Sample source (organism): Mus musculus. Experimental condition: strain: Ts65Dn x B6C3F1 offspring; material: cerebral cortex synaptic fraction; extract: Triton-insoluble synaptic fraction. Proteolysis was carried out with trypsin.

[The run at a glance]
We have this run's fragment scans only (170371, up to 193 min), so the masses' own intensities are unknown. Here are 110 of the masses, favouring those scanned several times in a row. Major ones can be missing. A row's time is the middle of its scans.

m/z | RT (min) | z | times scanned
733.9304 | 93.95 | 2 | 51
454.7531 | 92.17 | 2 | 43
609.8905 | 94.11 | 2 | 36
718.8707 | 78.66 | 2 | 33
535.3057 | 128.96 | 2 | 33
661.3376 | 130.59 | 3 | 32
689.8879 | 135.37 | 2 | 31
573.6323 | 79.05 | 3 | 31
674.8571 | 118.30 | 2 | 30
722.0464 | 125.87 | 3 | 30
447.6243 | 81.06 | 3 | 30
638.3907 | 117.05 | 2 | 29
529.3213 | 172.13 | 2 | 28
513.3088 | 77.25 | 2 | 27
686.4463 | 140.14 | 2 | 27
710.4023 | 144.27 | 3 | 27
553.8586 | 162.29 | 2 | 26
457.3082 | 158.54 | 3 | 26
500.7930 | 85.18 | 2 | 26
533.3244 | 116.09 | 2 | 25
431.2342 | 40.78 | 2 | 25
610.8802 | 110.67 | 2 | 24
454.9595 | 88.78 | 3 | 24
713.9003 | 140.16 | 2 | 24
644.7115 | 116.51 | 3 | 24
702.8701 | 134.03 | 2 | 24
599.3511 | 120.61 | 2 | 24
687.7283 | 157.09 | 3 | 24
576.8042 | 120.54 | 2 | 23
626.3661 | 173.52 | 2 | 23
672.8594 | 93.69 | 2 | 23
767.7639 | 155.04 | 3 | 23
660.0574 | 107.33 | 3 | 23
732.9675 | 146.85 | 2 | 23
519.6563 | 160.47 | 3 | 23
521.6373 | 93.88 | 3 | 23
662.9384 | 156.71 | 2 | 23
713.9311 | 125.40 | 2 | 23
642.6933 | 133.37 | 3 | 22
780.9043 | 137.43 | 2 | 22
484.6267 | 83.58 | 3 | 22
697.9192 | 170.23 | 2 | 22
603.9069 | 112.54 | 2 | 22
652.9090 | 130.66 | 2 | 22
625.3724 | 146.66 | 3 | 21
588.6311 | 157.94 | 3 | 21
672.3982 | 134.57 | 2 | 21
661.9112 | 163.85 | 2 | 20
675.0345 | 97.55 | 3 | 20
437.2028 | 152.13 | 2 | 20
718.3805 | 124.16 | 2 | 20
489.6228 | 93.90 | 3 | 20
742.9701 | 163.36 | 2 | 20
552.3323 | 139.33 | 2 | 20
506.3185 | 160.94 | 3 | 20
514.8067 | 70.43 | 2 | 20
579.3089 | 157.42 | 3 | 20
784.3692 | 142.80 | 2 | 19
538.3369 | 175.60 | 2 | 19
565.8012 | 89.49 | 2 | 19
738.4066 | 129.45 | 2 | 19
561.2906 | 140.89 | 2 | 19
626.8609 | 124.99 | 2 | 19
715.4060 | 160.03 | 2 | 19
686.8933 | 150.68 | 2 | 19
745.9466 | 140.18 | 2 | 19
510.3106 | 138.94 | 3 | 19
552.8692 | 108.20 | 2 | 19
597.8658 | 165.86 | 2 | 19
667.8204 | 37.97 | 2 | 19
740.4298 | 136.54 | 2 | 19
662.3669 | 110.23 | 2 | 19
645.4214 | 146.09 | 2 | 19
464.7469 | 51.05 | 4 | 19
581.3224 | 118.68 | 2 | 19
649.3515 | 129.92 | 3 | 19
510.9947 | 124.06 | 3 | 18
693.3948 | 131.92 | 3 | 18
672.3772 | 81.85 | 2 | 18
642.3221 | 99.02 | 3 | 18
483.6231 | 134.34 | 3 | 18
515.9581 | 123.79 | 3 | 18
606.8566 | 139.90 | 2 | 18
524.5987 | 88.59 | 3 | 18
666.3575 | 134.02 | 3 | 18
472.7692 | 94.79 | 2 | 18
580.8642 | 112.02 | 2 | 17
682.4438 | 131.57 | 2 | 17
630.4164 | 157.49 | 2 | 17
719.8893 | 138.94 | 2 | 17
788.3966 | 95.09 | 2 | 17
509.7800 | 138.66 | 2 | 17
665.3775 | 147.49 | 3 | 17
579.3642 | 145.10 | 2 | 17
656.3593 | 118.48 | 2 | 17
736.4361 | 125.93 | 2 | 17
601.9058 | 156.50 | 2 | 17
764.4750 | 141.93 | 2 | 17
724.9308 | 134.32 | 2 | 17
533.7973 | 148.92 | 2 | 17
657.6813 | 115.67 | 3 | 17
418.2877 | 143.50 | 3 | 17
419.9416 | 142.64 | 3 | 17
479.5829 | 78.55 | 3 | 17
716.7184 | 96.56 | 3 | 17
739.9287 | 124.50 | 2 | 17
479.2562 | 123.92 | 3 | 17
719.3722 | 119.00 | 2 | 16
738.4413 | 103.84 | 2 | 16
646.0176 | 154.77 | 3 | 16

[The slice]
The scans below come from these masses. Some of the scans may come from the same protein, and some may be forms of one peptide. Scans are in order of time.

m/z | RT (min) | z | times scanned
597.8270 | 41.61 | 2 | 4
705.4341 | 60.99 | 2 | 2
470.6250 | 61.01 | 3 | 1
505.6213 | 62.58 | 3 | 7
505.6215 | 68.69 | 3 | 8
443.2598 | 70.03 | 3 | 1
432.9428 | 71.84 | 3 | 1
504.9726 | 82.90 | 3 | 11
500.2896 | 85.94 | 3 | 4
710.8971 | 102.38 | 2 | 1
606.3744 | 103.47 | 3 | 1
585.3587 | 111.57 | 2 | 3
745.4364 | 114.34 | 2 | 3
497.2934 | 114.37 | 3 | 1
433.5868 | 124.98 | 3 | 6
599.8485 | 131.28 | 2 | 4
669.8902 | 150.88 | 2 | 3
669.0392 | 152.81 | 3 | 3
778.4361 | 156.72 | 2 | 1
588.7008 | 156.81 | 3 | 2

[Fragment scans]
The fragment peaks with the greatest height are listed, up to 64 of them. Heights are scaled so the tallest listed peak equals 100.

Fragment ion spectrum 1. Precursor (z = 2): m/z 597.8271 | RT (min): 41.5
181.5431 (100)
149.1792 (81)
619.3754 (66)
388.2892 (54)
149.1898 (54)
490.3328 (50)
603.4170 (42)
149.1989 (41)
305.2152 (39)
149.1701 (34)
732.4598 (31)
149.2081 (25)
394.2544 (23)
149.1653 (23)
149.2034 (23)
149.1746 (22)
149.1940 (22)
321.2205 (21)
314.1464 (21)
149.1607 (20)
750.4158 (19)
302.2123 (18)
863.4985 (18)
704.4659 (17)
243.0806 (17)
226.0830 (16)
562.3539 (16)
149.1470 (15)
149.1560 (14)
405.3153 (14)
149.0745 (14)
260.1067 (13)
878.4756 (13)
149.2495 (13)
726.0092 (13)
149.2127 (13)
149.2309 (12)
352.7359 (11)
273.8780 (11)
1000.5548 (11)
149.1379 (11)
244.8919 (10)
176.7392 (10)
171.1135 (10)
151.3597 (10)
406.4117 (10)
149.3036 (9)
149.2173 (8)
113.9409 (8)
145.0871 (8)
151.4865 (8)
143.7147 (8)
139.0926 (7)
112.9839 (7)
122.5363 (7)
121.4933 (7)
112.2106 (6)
Suggested sequence: IGK[TMTpro]EMQNA
ID confidence: long shot, 35%
Explained peaks: 171.1135 is b2 | 305.2152 is whole tag | 314.1464 is y3-H2O | 603.4170 is b3 | 704.4659 is a4 | 732.4598 is b4 | 863.4985 is b5

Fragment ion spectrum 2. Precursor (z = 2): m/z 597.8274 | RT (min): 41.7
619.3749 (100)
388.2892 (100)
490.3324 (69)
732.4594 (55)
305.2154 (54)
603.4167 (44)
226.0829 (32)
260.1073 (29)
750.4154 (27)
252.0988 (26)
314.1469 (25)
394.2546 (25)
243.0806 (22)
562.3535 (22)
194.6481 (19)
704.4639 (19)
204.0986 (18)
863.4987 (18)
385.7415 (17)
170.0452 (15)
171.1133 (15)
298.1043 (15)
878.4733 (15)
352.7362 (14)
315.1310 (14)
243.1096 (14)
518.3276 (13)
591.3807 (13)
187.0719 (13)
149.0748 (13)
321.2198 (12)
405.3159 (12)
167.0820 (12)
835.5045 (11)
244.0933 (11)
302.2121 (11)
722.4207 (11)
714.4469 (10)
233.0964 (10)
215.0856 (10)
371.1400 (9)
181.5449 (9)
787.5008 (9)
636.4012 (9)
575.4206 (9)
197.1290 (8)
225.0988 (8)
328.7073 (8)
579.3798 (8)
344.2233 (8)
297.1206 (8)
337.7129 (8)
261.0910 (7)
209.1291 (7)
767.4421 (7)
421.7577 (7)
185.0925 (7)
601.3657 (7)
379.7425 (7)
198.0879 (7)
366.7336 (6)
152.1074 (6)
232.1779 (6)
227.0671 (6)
Suggested sequence: IGK[TMTpro]EMQNA
ID confidence: near certain, 98%
Explained peaks: 171.1133 is b2 | 187.0719 is y2-NH3 | 204.0986 is y2 | 305.2154 is whole tag | 314.1469 is y3-H2O | 315.1310 is y3-NH3 | 366.7336 is b4²⁺ | 575.4206 is a3 | 603.4167 is b3 | 704.4639 is a4 | 714.4469 is b4-H2O | 732.4594 is b4 | 835.5045 is a5 | 863.4987 is b5

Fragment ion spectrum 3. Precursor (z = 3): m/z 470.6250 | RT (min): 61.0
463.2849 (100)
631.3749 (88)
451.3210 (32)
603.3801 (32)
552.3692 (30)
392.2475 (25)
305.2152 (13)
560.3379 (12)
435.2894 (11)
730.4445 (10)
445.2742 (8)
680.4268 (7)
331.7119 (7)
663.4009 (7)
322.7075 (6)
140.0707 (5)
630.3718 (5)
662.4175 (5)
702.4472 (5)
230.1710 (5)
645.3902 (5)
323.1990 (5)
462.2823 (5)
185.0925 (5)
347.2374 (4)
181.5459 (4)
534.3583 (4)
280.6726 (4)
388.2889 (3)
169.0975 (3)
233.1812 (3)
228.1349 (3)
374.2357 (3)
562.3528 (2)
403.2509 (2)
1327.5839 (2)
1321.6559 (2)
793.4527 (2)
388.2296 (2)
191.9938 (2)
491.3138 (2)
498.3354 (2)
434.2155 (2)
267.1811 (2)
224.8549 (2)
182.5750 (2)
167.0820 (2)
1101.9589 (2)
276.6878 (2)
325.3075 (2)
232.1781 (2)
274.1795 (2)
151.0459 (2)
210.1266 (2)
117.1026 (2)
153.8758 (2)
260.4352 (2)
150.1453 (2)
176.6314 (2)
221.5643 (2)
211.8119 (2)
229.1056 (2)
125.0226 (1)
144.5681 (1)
Suggested sequence: [TMTpro]-GTIGPAGTK[TMTpro]
ID confidence: very likely, 90%
Explained peaks: 169.0975 is int PA | 276.6878 is y2²⁺ | 305.2152 is whole tag | 331.7119 is y4-H2O²⁺ | 435.2894 is a2 | 445.2742 is b2-H2O | 451.3210 is y1 | 463.2849 is b2 | 534.3583 is y2-H2O | 552.3692 is y2 | 662.4175 is y4-H2O | 663.4009 is y4-NH3 | 680.4268 is y4 | 702.4472 is a5 | 730.4445 is b5

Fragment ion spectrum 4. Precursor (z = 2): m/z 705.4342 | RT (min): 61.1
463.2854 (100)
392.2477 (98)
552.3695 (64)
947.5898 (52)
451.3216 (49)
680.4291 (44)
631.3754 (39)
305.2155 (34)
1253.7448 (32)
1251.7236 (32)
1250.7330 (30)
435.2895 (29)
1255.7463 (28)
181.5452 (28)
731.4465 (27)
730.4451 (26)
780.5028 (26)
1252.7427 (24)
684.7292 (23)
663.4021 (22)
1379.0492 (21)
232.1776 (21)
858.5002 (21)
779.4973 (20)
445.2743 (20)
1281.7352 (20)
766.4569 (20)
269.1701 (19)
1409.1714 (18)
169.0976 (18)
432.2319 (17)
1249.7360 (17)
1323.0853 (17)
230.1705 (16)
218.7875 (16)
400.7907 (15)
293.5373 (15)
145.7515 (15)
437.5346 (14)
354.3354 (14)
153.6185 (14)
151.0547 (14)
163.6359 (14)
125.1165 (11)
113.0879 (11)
Same neutral mass as scan 3, at another charge and at about the same time. Recurring here: scan 3's b2, b5, y1, y2 and y4.
Suggested sequence: [TMTpro]-GTIGPAGTK[TMTpro]
ID confidence: very likely, 95%
Explained peaks: 305.2155 is whole tag | 435.2895 is a2 | 445.2743 is b2-H2O | 451.3216 is y1 | 463.2854 is b2 | 552.3695 is y2 | 663.4021 is y4-NH3 | 680.4291 is y4 | 730.4451 is b5 | 858.5002 is b7 | 947.5898 is y7

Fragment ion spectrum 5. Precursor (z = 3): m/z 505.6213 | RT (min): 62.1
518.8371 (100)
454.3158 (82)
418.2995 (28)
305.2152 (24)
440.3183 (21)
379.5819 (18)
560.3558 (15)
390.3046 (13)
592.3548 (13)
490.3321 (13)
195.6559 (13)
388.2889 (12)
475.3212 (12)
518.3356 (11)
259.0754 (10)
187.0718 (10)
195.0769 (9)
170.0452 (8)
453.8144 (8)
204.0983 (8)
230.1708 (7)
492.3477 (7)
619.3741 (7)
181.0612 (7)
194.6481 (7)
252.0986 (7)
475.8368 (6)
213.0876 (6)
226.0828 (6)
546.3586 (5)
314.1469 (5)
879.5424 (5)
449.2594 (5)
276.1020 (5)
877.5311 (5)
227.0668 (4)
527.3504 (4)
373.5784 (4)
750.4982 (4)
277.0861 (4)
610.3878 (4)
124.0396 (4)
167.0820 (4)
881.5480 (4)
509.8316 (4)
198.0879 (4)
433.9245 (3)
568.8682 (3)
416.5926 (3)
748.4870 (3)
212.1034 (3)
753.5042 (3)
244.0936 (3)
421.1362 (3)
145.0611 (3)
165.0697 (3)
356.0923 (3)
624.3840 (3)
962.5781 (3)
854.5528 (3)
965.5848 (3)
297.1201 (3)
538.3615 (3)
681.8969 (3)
Suggested sequence: [TMTpro]-IGK[TMTpro]EM[Oxidation]QNA
ID confidence: near certain, 99%
Explained peaks: 187.0718 is y2-NH3 | 204.0983 is y2 | 259.0754 is int EM[Oxidation]-H2O | 276.1020 is int M[Oxidation]Q | 277.0861 is int EM[Oxidation] | 305.2152 is whole tag | 314.1469 is y3-H2O | 390.3046 is a1 | 418.2995 is b1 | 454.3158 is b3²⁺ | 475.3212 is b2 | 490.3321 is int GK[TMTpro] | 509.8316 is b4-H2O²⁺ | 518.8371 is b4²⁺ | 592.3548 is b5²⁺ | 619.3741 is int GK[TMTpro]E

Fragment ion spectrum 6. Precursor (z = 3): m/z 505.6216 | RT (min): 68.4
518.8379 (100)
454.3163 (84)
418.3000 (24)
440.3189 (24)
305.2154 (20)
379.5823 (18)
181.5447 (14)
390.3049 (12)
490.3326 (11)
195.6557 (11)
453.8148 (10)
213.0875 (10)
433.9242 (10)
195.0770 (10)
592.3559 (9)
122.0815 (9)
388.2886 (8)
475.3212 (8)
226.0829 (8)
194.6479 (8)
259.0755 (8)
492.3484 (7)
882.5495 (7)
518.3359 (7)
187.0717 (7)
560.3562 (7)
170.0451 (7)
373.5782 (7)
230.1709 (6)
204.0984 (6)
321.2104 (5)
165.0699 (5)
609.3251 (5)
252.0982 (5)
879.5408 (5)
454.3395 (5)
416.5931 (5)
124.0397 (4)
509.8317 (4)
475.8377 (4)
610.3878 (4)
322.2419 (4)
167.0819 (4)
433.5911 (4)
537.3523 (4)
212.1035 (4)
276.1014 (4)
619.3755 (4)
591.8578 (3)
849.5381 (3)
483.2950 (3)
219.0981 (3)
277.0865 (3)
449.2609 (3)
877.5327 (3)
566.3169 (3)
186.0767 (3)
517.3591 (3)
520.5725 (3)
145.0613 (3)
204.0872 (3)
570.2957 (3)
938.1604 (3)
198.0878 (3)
Same precursor as scan 5, but 6 min later. Shared peaks include that scan's b1, b2, b3²⁺, b4²⁺, b5²⁺ and y2.
Suggested sequence: [TMTpro]-IGK[TMTpro]EM[Oxidation]QNA
ID confidence: near certain, 98%
Explained peaks: 187.0717 is y2-NH3 | 204.0984 is y2 | 259.0755 is int EM[Oxidation]-H2O | 276.1014 is int M[Oxidation]Q | 277.0865 is int EM[Oxidation] | 305.2154 is whole tag | 390.3049 is a1 | 418.3000 is b1 | 454.3163 is b3²⁺ | 475.3212 is b2 | 490.3326 is int GK[TMTpro] | 509.8317 is b4-H2O²⁺ | 518.8379 is b4²⁺ | 592.3559 is b5²⁺ | 619.3755 is int GK[TMTpro]E

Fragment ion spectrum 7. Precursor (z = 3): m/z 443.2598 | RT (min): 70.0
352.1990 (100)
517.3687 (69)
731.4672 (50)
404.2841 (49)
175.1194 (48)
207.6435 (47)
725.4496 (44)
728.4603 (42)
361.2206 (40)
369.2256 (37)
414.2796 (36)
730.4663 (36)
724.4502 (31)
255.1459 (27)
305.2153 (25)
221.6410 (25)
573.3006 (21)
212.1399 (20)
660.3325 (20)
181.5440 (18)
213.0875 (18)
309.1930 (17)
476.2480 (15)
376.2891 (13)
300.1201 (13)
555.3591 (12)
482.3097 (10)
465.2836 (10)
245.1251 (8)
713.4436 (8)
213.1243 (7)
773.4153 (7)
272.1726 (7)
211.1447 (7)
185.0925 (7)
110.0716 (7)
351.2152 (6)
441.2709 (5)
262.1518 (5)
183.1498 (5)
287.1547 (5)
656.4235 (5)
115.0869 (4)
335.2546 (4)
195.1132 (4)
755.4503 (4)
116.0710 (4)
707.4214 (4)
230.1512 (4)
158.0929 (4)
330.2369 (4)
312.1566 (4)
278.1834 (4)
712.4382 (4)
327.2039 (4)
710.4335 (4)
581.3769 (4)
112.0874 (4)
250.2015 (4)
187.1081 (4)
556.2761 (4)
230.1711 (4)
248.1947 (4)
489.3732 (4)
Suggested sequence: [TMTpro]-HLLSPDVSR
ID confidence: near certain, 99%
Explained peaks: 110.0716 is immonium H | 112.0874 is immonium R-NH3 | 158.0929 is y1-NH3 | 175.1194 is y1 | 221.6410 is b1²⁺ | 245.1251 is y2-NH3 | 262.1518 is y2 | 278.1834 is b2²⁺ | 287.1547 is y5²⁺ | 300.1201 is int SPD | 305.2153 is whole tag | 312.1566 is int PDV | 361.2206 is y3 | 414.2796 is a1 | 476.2480 is y4 | 555.3591 is b2 | 556.2761 is y5-NH3 | 573.3006 is y5 | 660.3325 is y6 | 773.4153 is y7

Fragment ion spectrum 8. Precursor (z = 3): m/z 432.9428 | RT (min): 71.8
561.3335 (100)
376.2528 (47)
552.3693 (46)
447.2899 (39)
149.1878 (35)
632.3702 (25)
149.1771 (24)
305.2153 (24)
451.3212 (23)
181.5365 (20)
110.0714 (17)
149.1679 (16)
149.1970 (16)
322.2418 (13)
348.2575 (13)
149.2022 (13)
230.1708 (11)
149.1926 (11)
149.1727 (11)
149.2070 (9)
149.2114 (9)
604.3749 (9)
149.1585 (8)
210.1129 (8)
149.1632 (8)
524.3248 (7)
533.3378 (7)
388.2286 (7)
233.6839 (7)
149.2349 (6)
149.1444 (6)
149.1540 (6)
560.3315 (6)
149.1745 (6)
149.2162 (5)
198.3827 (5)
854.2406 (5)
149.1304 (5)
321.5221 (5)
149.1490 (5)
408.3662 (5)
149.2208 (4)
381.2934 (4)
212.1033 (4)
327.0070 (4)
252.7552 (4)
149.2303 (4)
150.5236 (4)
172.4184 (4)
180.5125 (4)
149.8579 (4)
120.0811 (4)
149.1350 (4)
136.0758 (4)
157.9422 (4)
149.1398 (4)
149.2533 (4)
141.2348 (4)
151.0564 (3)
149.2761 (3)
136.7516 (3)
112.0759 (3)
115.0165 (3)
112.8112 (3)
Suggested sequence: [TMTpro]-AANAITK[TMTpro]
ID confidence: near certain, 98%
Explained peaks: 305.2153 is whole tag | 348.2575 is a1 | 376.2528 is b1 | 447.2899 is b2 | 451.3212 is y1 | 533.3378 is a3 | 552.3693 is y2 | 561.3335 is b3 | 604.3749 is a4 | 632.3702 is b4

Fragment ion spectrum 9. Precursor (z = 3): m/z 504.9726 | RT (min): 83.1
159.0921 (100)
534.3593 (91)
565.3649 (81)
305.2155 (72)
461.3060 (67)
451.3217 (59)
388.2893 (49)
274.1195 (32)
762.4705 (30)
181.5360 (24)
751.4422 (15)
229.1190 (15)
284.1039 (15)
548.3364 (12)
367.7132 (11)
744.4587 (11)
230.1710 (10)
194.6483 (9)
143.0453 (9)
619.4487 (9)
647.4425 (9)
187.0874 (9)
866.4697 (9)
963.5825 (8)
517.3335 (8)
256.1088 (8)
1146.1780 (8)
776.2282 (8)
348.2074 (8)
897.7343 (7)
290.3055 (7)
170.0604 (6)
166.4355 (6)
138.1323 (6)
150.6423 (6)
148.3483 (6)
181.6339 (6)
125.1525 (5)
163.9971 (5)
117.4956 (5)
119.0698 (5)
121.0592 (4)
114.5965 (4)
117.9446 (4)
Suggested sequence: TK[TMTpro]IDWNK[TMTpro]
ID confidence: near certain, 99%
Explained peaks: 159.0921 is immonium W | 229.1190 is int ID | 305.2155 is whole tag | 367.7132 is y3-NH3²⁺ | 451.3217 is y1 | 517.3335 is b2-NH3 | 534.3593 is b2 | 548.3364 is y2-NH3 | 565.3649 is y2 | 619.4487 is a3 | 647.4425 is b3 | 744.4587 is b4-H2O | 751.4422 is y3 | 762.4705 is b4 | 866.4697 is y4

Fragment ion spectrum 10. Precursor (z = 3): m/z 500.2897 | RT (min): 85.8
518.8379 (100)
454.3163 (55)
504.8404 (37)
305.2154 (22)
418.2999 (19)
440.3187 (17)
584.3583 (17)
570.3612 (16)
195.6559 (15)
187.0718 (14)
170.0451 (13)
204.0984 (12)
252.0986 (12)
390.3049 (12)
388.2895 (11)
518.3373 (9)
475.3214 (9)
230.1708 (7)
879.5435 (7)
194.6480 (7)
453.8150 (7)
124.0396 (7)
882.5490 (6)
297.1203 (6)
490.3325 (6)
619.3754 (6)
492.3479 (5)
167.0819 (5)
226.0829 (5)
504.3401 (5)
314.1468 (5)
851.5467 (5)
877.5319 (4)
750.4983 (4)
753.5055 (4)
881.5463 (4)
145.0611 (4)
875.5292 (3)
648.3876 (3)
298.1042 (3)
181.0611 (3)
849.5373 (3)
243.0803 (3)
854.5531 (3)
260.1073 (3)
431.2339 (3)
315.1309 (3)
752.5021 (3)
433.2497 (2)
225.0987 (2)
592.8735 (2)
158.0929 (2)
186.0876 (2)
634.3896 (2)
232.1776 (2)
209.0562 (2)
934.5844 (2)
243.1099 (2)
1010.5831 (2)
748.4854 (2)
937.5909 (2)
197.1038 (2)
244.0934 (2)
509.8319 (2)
Compared with scan 2, the neutral mass is about 304.21 Da heavier. Recurring here: scan 2's y2. Moved by the same mass, divided by the ion's charge: that scan's b2 to 475.3214, b4²⁺ to 518.8379.
Suggested sequence: [TMTpro]-IGK[TMTpro]EMQNA
ID confidence: near certain, 99%
Explained peaks: 186.0876 is y2-H2O | 187.0718 is y2-NH3 | 204.0984 is y2 | 243.1099 is int QN | 260.1073 is int MQ | 305.2154 is whole tag | 314.1468 is y3-H2O | 315.1309 is y3-NH3 | 390.3049 is a1 | 418.2999 is b1 | 454.3163 is b3²⁺ | 475.3214 is b2 | 490.3325 is int GK[TMTpro] | 509.8319 is b4-H2O²⁺ | 518.8379 is b4²⁺ | 584.3583 is b5²⁺ | 619.3754 is int GK[TMTpro]E | 648.3876 is b6²⁺

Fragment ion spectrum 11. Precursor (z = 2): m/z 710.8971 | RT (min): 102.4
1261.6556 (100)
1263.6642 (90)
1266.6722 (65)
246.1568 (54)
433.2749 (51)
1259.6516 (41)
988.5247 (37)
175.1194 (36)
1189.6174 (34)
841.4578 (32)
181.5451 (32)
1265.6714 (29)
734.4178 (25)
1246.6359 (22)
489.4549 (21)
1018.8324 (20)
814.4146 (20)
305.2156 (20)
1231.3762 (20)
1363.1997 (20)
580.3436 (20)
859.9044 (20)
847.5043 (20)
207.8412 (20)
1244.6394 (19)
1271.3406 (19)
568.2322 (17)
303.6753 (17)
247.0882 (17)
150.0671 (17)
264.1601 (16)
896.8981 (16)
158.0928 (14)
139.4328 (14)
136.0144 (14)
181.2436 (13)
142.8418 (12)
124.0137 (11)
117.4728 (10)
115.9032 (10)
Suggested sequence: [TMTpro]-QFPGLAQEAR
ID confidence: near certain, 99%
Explained peaks: 158.0928 is y1-NH3 | 175.1194 is y1 | 246.1568 is y2 | 305.2156 is whole tag | 433.2749 is b1 | 580.3436 is b2 | 734.4178 is b4 | 841.4578 is y8 | 847.5043 is b5 | 988.5247 is y9

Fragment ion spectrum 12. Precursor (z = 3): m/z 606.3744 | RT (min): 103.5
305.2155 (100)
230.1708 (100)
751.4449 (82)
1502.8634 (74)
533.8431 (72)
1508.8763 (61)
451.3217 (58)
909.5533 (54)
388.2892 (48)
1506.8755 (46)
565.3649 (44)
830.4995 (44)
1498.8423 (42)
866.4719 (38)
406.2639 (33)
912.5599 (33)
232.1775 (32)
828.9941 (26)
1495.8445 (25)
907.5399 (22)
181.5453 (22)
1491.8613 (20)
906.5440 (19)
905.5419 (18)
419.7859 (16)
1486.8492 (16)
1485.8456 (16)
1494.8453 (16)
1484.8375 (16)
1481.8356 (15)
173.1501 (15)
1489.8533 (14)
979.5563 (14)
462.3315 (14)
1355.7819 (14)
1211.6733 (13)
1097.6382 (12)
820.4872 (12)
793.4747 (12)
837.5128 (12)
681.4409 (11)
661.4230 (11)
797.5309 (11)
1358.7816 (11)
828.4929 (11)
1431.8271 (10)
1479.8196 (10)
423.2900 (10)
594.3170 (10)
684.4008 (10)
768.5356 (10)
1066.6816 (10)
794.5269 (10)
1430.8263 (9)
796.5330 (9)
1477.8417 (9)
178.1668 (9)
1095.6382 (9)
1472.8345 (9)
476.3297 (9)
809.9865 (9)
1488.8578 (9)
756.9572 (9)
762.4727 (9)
Against scan 9, this peptide measures about 304.21 Da heavier. Shared peaks include that scan's y1, y2, y3 and y4. Moved by the same mass: that scan's b4 to 1066.6816.
Suggested sequence: [TMTpro]-TK[TMTpro]IDWNK[TMTpro]
ID confidence: near certain, 99%
Explained peaks: 305.2155 is whole tag | 406.2639 is b1 | 419.7859 is b2²⁺ | 451.3217 is y1 | 476.3297 is b3²⁺ | 533.8431 is b4²⁺ | 565.3649 is y2 | 661.4230 is int K[TMTpro]ID | 751.4449 is y3 | 866.4719 is y4 | 979.5563 is y5 | 1066.6816 is b4

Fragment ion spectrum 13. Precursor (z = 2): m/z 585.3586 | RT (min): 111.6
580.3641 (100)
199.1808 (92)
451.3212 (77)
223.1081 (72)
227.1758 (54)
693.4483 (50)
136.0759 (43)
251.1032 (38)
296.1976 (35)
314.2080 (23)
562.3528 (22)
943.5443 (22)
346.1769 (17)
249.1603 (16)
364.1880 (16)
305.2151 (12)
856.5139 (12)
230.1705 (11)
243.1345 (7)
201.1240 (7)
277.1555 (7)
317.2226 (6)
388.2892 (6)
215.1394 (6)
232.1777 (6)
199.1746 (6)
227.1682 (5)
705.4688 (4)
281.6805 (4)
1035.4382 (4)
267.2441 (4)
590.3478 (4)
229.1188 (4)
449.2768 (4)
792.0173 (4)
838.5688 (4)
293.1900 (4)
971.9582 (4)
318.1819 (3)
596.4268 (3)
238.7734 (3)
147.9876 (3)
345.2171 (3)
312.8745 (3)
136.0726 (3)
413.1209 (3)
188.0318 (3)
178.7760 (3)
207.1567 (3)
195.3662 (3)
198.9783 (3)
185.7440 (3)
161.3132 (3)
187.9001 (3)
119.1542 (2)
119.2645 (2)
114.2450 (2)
Suggested sequence: LLSYLEK[TMTpro]
ID confidence: long shot, 30%
Next best: LISYLEK[TMTpro], long shot, 30%; ILSYLEK[TMTpro], long shot, 30%
Explained peaks for the leading candidate: 136.0759 is immonium Y | 199.1808 is a2 | 201.1240 is int LS | 215.1394 is int LE-CO | 223.1081 is int SY-CO | 227.1758 is b2 | 243.1345 is int LE | 249.1603 is int YL-CO | 251.1032 is int SY | 277.1555 is int YL | 296.1976 is b3-H2O | 305.2151 is whole tag | 314.2080 is b3 | 346.1769 is int LSY-H2O | 364.1880 is int LSY | 451.3212 is y1 | 562.3528 is y2-H2O | 580.3641 is y2 | 693.4483 is y3 | 856.5139 is y4 | 943.5443 is y5

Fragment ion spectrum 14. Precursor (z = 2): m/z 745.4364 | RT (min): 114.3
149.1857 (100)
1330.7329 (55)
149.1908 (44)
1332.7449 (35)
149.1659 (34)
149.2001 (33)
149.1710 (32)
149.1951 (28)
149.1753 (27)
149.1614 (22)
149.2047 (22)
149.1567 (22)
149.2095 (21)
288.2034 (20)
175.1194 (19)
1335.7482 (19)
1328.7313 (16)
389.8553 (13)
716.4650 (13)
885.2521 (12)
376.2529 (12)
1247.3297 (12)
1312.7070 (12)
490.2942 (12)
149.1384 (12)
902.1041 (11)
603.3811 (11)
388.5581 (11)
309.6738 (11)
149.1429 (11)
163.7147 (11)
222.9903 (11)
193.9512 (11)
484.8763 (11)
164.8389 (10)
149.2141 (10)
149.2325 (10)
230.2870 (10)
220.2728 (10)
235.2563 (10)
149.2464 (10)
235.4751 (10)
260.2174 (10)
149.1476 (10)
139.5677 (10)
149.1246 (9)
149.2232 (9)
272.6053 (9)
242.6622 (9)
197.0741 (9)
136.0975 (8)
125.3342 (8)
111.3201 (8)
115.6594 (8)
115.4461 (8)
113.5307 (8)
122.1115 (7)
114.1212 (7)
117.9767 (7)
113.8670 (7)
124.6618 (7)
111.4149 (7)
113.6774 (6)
Suggested sequence: [TMTpro]-ANILVSGNEIR
ID confidence: very likely, 90%
Explained peaks: 175.1194 is y1 | 288.2034 is y2 | 376.2529 is b1 | 490.2942 is b2 | 603.3811 is b3 | 716.4650 is b4

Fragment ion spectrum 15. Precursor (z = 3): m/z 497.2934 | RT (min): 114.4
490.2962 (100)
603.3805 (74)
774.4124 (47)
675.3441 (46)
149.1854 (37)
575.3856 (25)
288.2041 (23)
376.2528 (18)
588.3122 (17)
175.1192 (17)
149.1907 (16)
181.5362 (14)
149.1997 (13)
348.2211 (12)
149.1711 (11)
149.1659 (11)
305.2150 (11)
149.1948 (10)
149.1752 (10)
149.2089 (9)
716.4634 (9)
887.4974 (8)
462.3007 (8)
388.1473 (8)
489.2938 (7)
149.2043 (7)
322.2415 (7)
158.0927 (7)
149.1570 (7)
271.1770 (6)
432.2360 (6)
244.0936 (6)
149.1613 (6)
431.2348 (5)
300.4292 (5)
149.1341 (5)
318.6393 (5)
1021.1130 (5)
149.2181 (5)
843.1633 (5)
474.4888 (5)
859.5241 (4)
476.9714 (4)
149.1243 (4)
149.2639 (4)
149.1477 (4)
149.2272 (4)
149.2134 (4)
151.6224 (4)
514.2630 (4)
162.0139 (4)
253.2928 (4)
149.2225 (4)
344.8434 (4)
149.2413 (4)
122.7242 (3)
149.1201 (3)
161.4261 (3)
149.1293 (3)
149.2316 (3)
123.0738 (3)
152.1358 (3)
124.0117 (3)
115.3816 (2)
The same neutral mass as scan 14, in a different charge state and at about the same time. The peaks in common include that scan's b1, b2, b3, b4, y1 and y2.
Suggested sequence: [TMTpro]-ANILVSGNEIR
ID confidence: near certain, 99%
Explained peaks: 158.0927 is y1-NH3 | 175.1192 is y1 | 244.0936 is int NE | 271.1770 is y2-NH3 | 288.2041 is y2 | 305.2150 is whole tag | 376.2528 is b1 | 388.1473 is int SGNE | 462.3007 is a2 | 490.2962 is b2 | 514.2630 is y4-NH3 | 575.3856 is a3 | 588.3122 is y5 | 603.3805 is b3 | 675.3441 is y6 | 716.4634 is b4 | 774.4124 is y7 | 887.4974 is y8

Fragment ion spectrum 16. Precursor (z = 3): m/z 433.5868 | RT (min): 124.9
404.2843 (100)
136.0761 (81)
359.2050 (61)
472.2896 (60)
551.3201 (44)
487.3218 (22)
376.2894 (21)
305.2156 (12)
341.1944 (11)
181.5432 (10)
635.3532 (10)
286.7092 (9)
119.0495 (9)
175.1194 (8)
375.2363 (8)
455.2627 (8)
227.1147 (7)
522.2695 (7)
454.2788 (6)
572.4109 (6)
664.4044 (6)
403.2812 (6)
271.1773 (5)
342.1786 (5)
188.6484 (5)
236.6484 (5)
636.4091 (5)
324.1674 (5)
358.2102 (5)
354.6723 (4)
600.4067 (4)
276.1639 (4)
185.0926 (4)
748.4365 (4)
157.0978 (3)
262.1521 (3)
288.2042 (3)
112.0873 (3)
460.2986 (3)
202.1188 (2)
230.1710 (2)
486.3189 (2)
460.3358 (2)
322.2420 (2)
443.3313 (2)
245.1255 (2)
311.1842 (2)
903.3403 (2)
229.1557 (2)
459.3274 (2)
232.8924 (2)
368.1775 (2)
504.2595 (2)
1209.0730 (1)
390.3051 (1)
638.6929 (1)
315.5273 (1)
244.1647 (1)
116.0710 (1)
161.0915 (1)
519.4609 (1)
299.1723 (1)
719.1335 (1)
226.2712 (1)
Suggested sequence: [TMTpro]-VM[Oxidation]LYPSRI
ID confidence: near certain, 99%
Explained peaks: 112.0873 is immonium R-NH3 | 136.0761 is immonium Y | 157.0978 is int PS-CO | 185.0926 is int PS | 236.6484 is y4²⁺ | 271.1773 is y2-NH3 | 288.2042 is y2 | 305.2156 is whole tag | 341.1944 is int PSR | 358.2102 is y3-NH3 | 375.2363 is y3 | 376.2894 is a1 | 404.2843 is b1 | 454.2788 is y4-H2O | 455.2627 is y4-NH3 | 472.2896 is y4 | 487.3218 is b2-CH4SO | 504.2595 is int YPSR | 551.3201 is b2 | 600.4067 is b3-CH4SO | 635.3532 is y5 | 636.4091 is a3 | 664.4044 is b3 | 748.4365 is y6

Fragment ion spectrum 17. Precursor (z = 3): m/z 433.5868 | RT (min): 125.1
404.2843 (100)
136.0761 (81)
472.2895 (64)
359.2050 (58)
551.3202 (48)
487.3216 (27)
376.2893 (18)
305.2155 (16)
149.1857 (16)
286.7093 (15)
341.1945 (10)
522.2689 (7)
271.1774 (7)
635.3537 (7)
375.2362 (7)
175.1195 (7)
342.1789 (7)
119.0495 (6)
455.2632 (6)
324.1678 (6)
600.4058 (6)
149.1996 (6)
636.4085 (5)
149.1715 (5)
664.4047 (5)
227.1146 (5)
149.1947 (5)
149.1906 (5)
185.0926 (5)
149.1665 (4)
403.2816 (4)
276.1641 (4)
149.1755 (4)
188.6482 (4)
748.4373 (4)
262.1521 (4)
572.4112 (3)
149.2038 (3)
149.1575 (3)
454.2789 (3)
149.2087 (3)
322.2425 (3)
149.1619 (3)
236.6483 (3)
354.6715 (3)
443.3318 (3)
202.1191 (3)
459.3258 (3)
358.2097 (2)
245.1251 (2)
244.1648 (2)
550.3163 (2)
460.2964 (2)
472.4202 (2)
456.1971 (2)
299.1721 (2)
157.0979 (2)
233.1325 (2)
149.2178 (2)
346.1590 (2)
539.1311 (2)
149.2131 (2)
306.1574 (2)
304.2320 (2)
The same precursor as scan 16 and at about the same time. The peaks in common include scan 16's b1, b2, b3, y3, y4, y4²⁺, y5 and y6.
Suggested sequence: [TMTpro]-VM[Oxidation]LYPSRI
ID confidence: near certain, 99%
Explained peaks: 136.0761 is immonium Y | 157.0979 is int PS-CO | 185.0926 is int PS | 236.6483 is y4²⁺ | 271.1774 is y2-NH3 | 305.2155 is whole tag | 341.1945 is int PSR | 358.2097 is y3-NH3 | 375.2362 is y3 | 376.2893 is a1 | 404.2843 is b1 | 454.2789 is y4-H2O | 455.2632 is y4-NH3 | 472.2895 is y4 | 487.3216 is b2-CH4SO | 551.3202 is b2 | 600.4058 is b3-CH4SO | 635.3537 is y5 | 636.4085 is a3 | 664.4047 is b3 | 748.4373 is y6

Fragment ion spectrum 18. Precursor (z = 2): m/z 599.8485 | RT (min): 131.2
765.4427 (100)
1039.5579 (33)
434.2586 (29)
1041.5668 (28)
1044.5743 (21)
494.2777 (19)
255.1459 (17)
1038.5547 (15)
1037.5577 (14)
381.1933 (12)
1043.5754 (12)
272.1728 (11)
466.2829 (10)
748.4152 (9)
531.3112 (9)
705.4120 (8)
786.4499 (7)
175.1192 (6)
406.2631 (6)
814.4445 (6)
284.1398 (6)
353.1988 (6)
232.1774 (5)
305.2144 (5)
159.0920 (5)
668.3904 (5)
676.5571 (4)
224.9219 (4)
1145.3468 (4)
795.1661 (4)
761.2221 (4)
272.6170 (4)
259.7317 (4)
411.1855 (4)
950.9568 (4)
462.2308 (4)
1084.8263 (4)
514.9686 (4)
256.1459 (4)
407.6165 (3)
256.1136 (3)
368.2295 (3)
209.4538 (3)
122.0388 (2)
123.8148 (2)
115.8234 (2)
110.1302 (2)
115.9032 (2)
Suggested sequence: [TMTpro]-EPPWLPR
ID confidence: very likely, 90%
Explained peaks: 159.0920 is immonium W | 175.1192 is y1 | 255.1459 is y2-NH3 | 256.1459 is int PW-CO | 272.1728 is y2 | 284.1398 is int PW | 305.2144 is whole tag | 368.2295 is y3-NH3 | 381.1933 is int PPW | 406.2631 is a1 | 434.2586 is b1 | 494.2777 is int PPWL | 531.3112 is b2 | 668.3904 is y5 | 748.4152 is y6-NH3 | 765.4427 is y6 | 786.4499 is a4 | 814.4445 is b4

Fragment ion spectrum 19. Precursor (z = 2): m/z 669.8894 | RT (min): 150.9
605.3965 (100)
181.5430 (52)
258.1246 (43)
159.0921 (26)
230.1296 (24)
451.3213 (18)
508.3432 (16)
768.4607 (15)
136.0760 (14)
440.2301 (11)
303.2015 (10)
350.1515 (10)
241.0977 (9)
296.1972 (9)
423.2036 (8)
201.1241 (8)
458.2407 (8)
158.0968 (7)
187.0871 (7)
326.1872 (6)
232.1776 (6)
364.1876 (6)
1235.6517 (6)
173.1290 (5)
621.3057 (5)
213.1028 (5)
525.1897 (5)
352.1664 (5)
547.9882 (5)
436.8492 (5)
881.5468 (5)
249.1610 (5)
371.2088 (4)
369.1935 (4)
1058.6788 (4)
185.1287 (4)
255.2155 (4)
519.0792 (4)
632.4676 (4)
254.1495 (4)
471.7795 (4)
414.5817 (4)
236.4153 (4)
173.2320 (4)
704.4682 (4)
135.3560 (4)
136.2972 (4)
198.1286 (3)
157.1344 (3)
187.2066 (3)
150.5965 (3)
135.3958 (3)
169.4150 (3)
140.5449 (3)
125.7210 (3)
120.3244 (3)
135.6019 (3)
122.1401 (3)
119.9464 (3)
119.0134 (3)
Suggested sequence: WAISLYPGK[TMTpro]
ID confidence: near certain, 99%
Explained peaks: 136.0760 is immonium Y | 157.1344 is int AI-CO | 159.0921 is immonium W | 173.1290 is int IS-CO | 185.1287 is int AI | 201.1241 is int IS | 230.1296 is a2 | 258.1246 is b2 | 364.1876 is int SLY | 371.2088 is b3 | 440.2301 is b4-H2O | 451.3213 is y1 | 458.2407 is b4 | 508.3432 is y2 | 605.3965 is y3 | 768.4607 is y4 | 881.5468 is y5

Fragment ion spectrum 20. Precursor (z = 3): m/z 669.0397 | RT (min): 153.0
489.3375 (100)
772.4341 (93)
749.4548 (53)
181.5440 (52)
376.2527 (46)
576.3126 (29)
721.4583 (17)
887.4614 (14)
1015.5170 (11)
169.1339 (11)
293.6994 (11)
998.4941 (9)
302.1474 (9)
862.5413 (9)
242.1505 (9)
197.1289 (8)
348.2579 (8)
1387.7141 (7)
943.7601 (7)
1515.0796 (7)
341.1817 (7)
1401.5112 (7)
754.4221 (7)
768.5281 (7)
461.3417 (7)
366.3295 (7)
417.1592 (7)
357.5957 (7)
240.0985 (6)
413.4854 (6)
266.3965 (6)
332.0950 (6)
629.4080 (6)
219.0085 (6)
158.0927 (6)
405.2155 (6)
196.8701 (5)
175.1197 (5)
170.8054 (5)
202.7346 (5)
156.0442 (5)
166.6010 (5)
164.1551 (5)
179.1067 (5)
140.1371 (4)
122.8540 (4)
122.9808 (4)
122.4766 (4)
Suggested sequence: [TMTpro]-ALPYLQQDPVSGLSGR
ID confidence: near certain, 99%
Explained peaks: 158.0927 is y1-NH3 | 169.1339 is int PV-CO | 175.1197 is y1 | 197.1289 is int PV | 242.1505 is int LQ | 302.1474 is y3-NH3 | 341.1817 is int PVSG | 348.2579 is a1 | 376.2527 is b1 | 405.2155 is int YLQ | 461.3417 is a2 | 489.3375 is b2 | 576.3126 is y6 | 721.4583 is a4 | 749.4548 is b4 | 754.4221 is y8-H2O | 772.4341 is y8 | 862.5413 is b5 | 887.4614 is y9 | 998.4941 is y10-NH3 | 1015.5170 is y10

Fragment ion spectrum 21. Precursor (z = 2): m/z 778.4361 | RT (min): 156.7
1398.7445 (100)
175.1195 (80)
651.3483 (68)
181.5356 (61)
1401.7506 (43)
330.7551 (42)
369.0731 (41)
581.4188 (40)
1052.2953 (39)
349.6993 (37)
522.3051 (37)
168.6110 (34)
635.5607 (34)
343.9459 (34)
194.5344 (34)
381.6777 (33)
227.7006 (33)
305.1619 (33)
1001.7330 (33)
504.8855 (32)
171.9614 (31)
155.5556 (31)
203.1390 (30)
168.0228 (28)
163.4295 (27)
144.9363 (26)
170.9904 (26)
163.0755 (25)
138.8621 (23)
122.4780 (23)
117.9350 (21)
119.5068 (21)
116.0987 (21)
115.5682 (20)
Suggested sequence: [TMTpro]-TSLALDESLFR
ID confidence: likely, 75%
Explained peaks: 175.1195 is y1 | 305.1619 is y2-NH3 | 522.3051 is y4 | 651.3483 is y5

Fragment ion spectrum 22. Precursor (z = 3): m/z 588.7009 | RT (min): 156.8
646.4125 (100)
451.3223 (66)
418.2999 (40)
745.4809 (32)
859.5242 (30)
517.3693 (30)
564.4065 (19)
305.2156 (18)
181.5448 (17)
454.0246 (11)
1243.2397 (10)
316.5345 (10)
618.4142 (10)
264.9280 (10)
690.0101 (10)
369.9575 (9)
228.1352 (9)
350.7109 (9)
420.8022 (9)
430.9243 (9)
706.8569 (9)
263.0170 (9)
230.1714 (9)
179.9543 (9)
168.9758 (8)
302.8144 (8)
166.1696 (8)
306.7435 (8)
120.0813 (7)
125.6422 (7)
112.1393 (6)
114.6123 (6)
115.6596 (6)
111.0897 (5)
Suggested sequence: [TMTpro]-LVEVNLNNIK[TMTpro]
ID confidence: very likely, 95%
Explained peaks: 228.1352 is int NL | 305.2156 is whole tag | 418.2999 is b1 | 451.3223 is y1 | 517.3693 is b2 | 564.4065 is y2 | 618.4142 is a3 | 646.4125 is b3 | 745.4809 is b4 | 859.5242 is b5

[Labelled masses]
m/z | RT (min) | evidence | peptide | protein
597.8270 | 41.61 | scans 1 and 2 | IGK[TMTpro]EMQNA | Capza2 (or a close relative)
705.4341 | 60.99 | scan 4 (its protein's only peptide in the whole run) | [TMTpro]-GTIGPAGTK[TMTpro] | Otol1 (rests on one peptide)
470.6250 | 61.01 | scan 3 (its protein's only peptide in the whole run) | [TMTpro]-GTIGPAGTK[TMTpro] | Otol1 (rests on one peptide)
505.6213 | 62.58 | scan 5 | [TMTpro]-IGK[TMTpro]EM[Oxidation]QNA | Capza2 (or a close relative)
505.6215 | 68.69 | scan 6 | [TMTpro]-IGK[TMTpro]EM[Oxidation]QNA | Capza2 (or a close relative)
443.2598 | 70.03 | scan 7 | [TMTpro]-HLLSPDVSR | Cacna1e
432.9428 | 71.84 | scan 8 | [TMTpro]-AANAITK[TMTpro] | Tmod3
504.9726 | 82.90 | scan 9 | TK[TMTpro]IDWNK[TMTpro] | Capza2 (or a close relative)
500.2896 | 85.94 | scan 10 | [TMTpro]-IGK[TMTpro]EMQNA | Capza2 (or a close relative)
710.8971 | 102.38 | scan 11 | [TMTpro]-QFPGLAQEAR | Pomgnt2
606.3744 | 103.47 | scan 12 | [TMTpro]-TK[TMTpro]IDWNK[TMTpro] | Capza2 (or a close relative)
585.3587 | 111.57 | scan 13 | LLSYLEK[TMTpro] (I or L uncertain) | Tmod3 (or a close relative)
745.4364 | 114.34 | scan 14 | [TMTpro]-ANILVSGNEIR | Pomgnt2
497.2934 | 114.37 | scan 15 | [TMTpro]-ANILVSGNEIR | Pomgnt2
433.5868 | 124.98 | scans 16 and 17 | [TMTpro]-VM[Oxidation]LYPSRI | Rpl35a
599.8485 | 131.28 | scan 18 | [TMTpro]-EPPWLPR | Cacna1e
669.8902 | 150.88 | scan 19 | WAISLYPGK[TMTpro] | Pomgnt2
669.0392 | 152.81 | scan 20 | [TMTpro]-ALPYLQQDPVSGLSGR | Cacna1e
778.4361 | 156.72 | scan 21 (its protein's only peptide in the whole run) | [TMTpro]-TSLALDESLFR (uncertain) | Pabpn1, if the peptide is right (rests on one peptide)
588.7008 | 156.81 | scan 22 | [TMTpro]-LVEVNLNNIK[TMTpro] | Tmod3

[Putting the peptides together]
- Scans 2, 5, 6, 9, 10 and 12: 2 peptides of F-actin-capping protein subunit alpha-2 (Capza2, P47754). These scans cover residues 267-273 and 279-286 of its 286 residues. Each could also come from a close relative. Scan 1 may belong here too.
- Scans 7, 18 and 20: 3 peptides of Voltage-dependent R-type calcium channel subunit alpha-1E (Cacna1e, Q61290). These scans cover residues 881-887, 1920-1935 and 2051-2059 of its 2272 residues.
- Scans 8, 13 and 22: 3 peptides of Tropomodulin-3 (Tmod3, Q9JHJ0). These scans cover residues 69-75, 200-209 and 331-337 of its 352 residues. 1 of the peptides could also come from a close relative.
- Scans 11, 14, 15 and 19: 3 peptides of Protein O-linked-mannose beta-1,4-N-acetylglucosaminyltransferase 2 (Pomgnt2, Q8BW41). These scans cover residues 181-190, 255-265 and 476-484 of its 580 residues.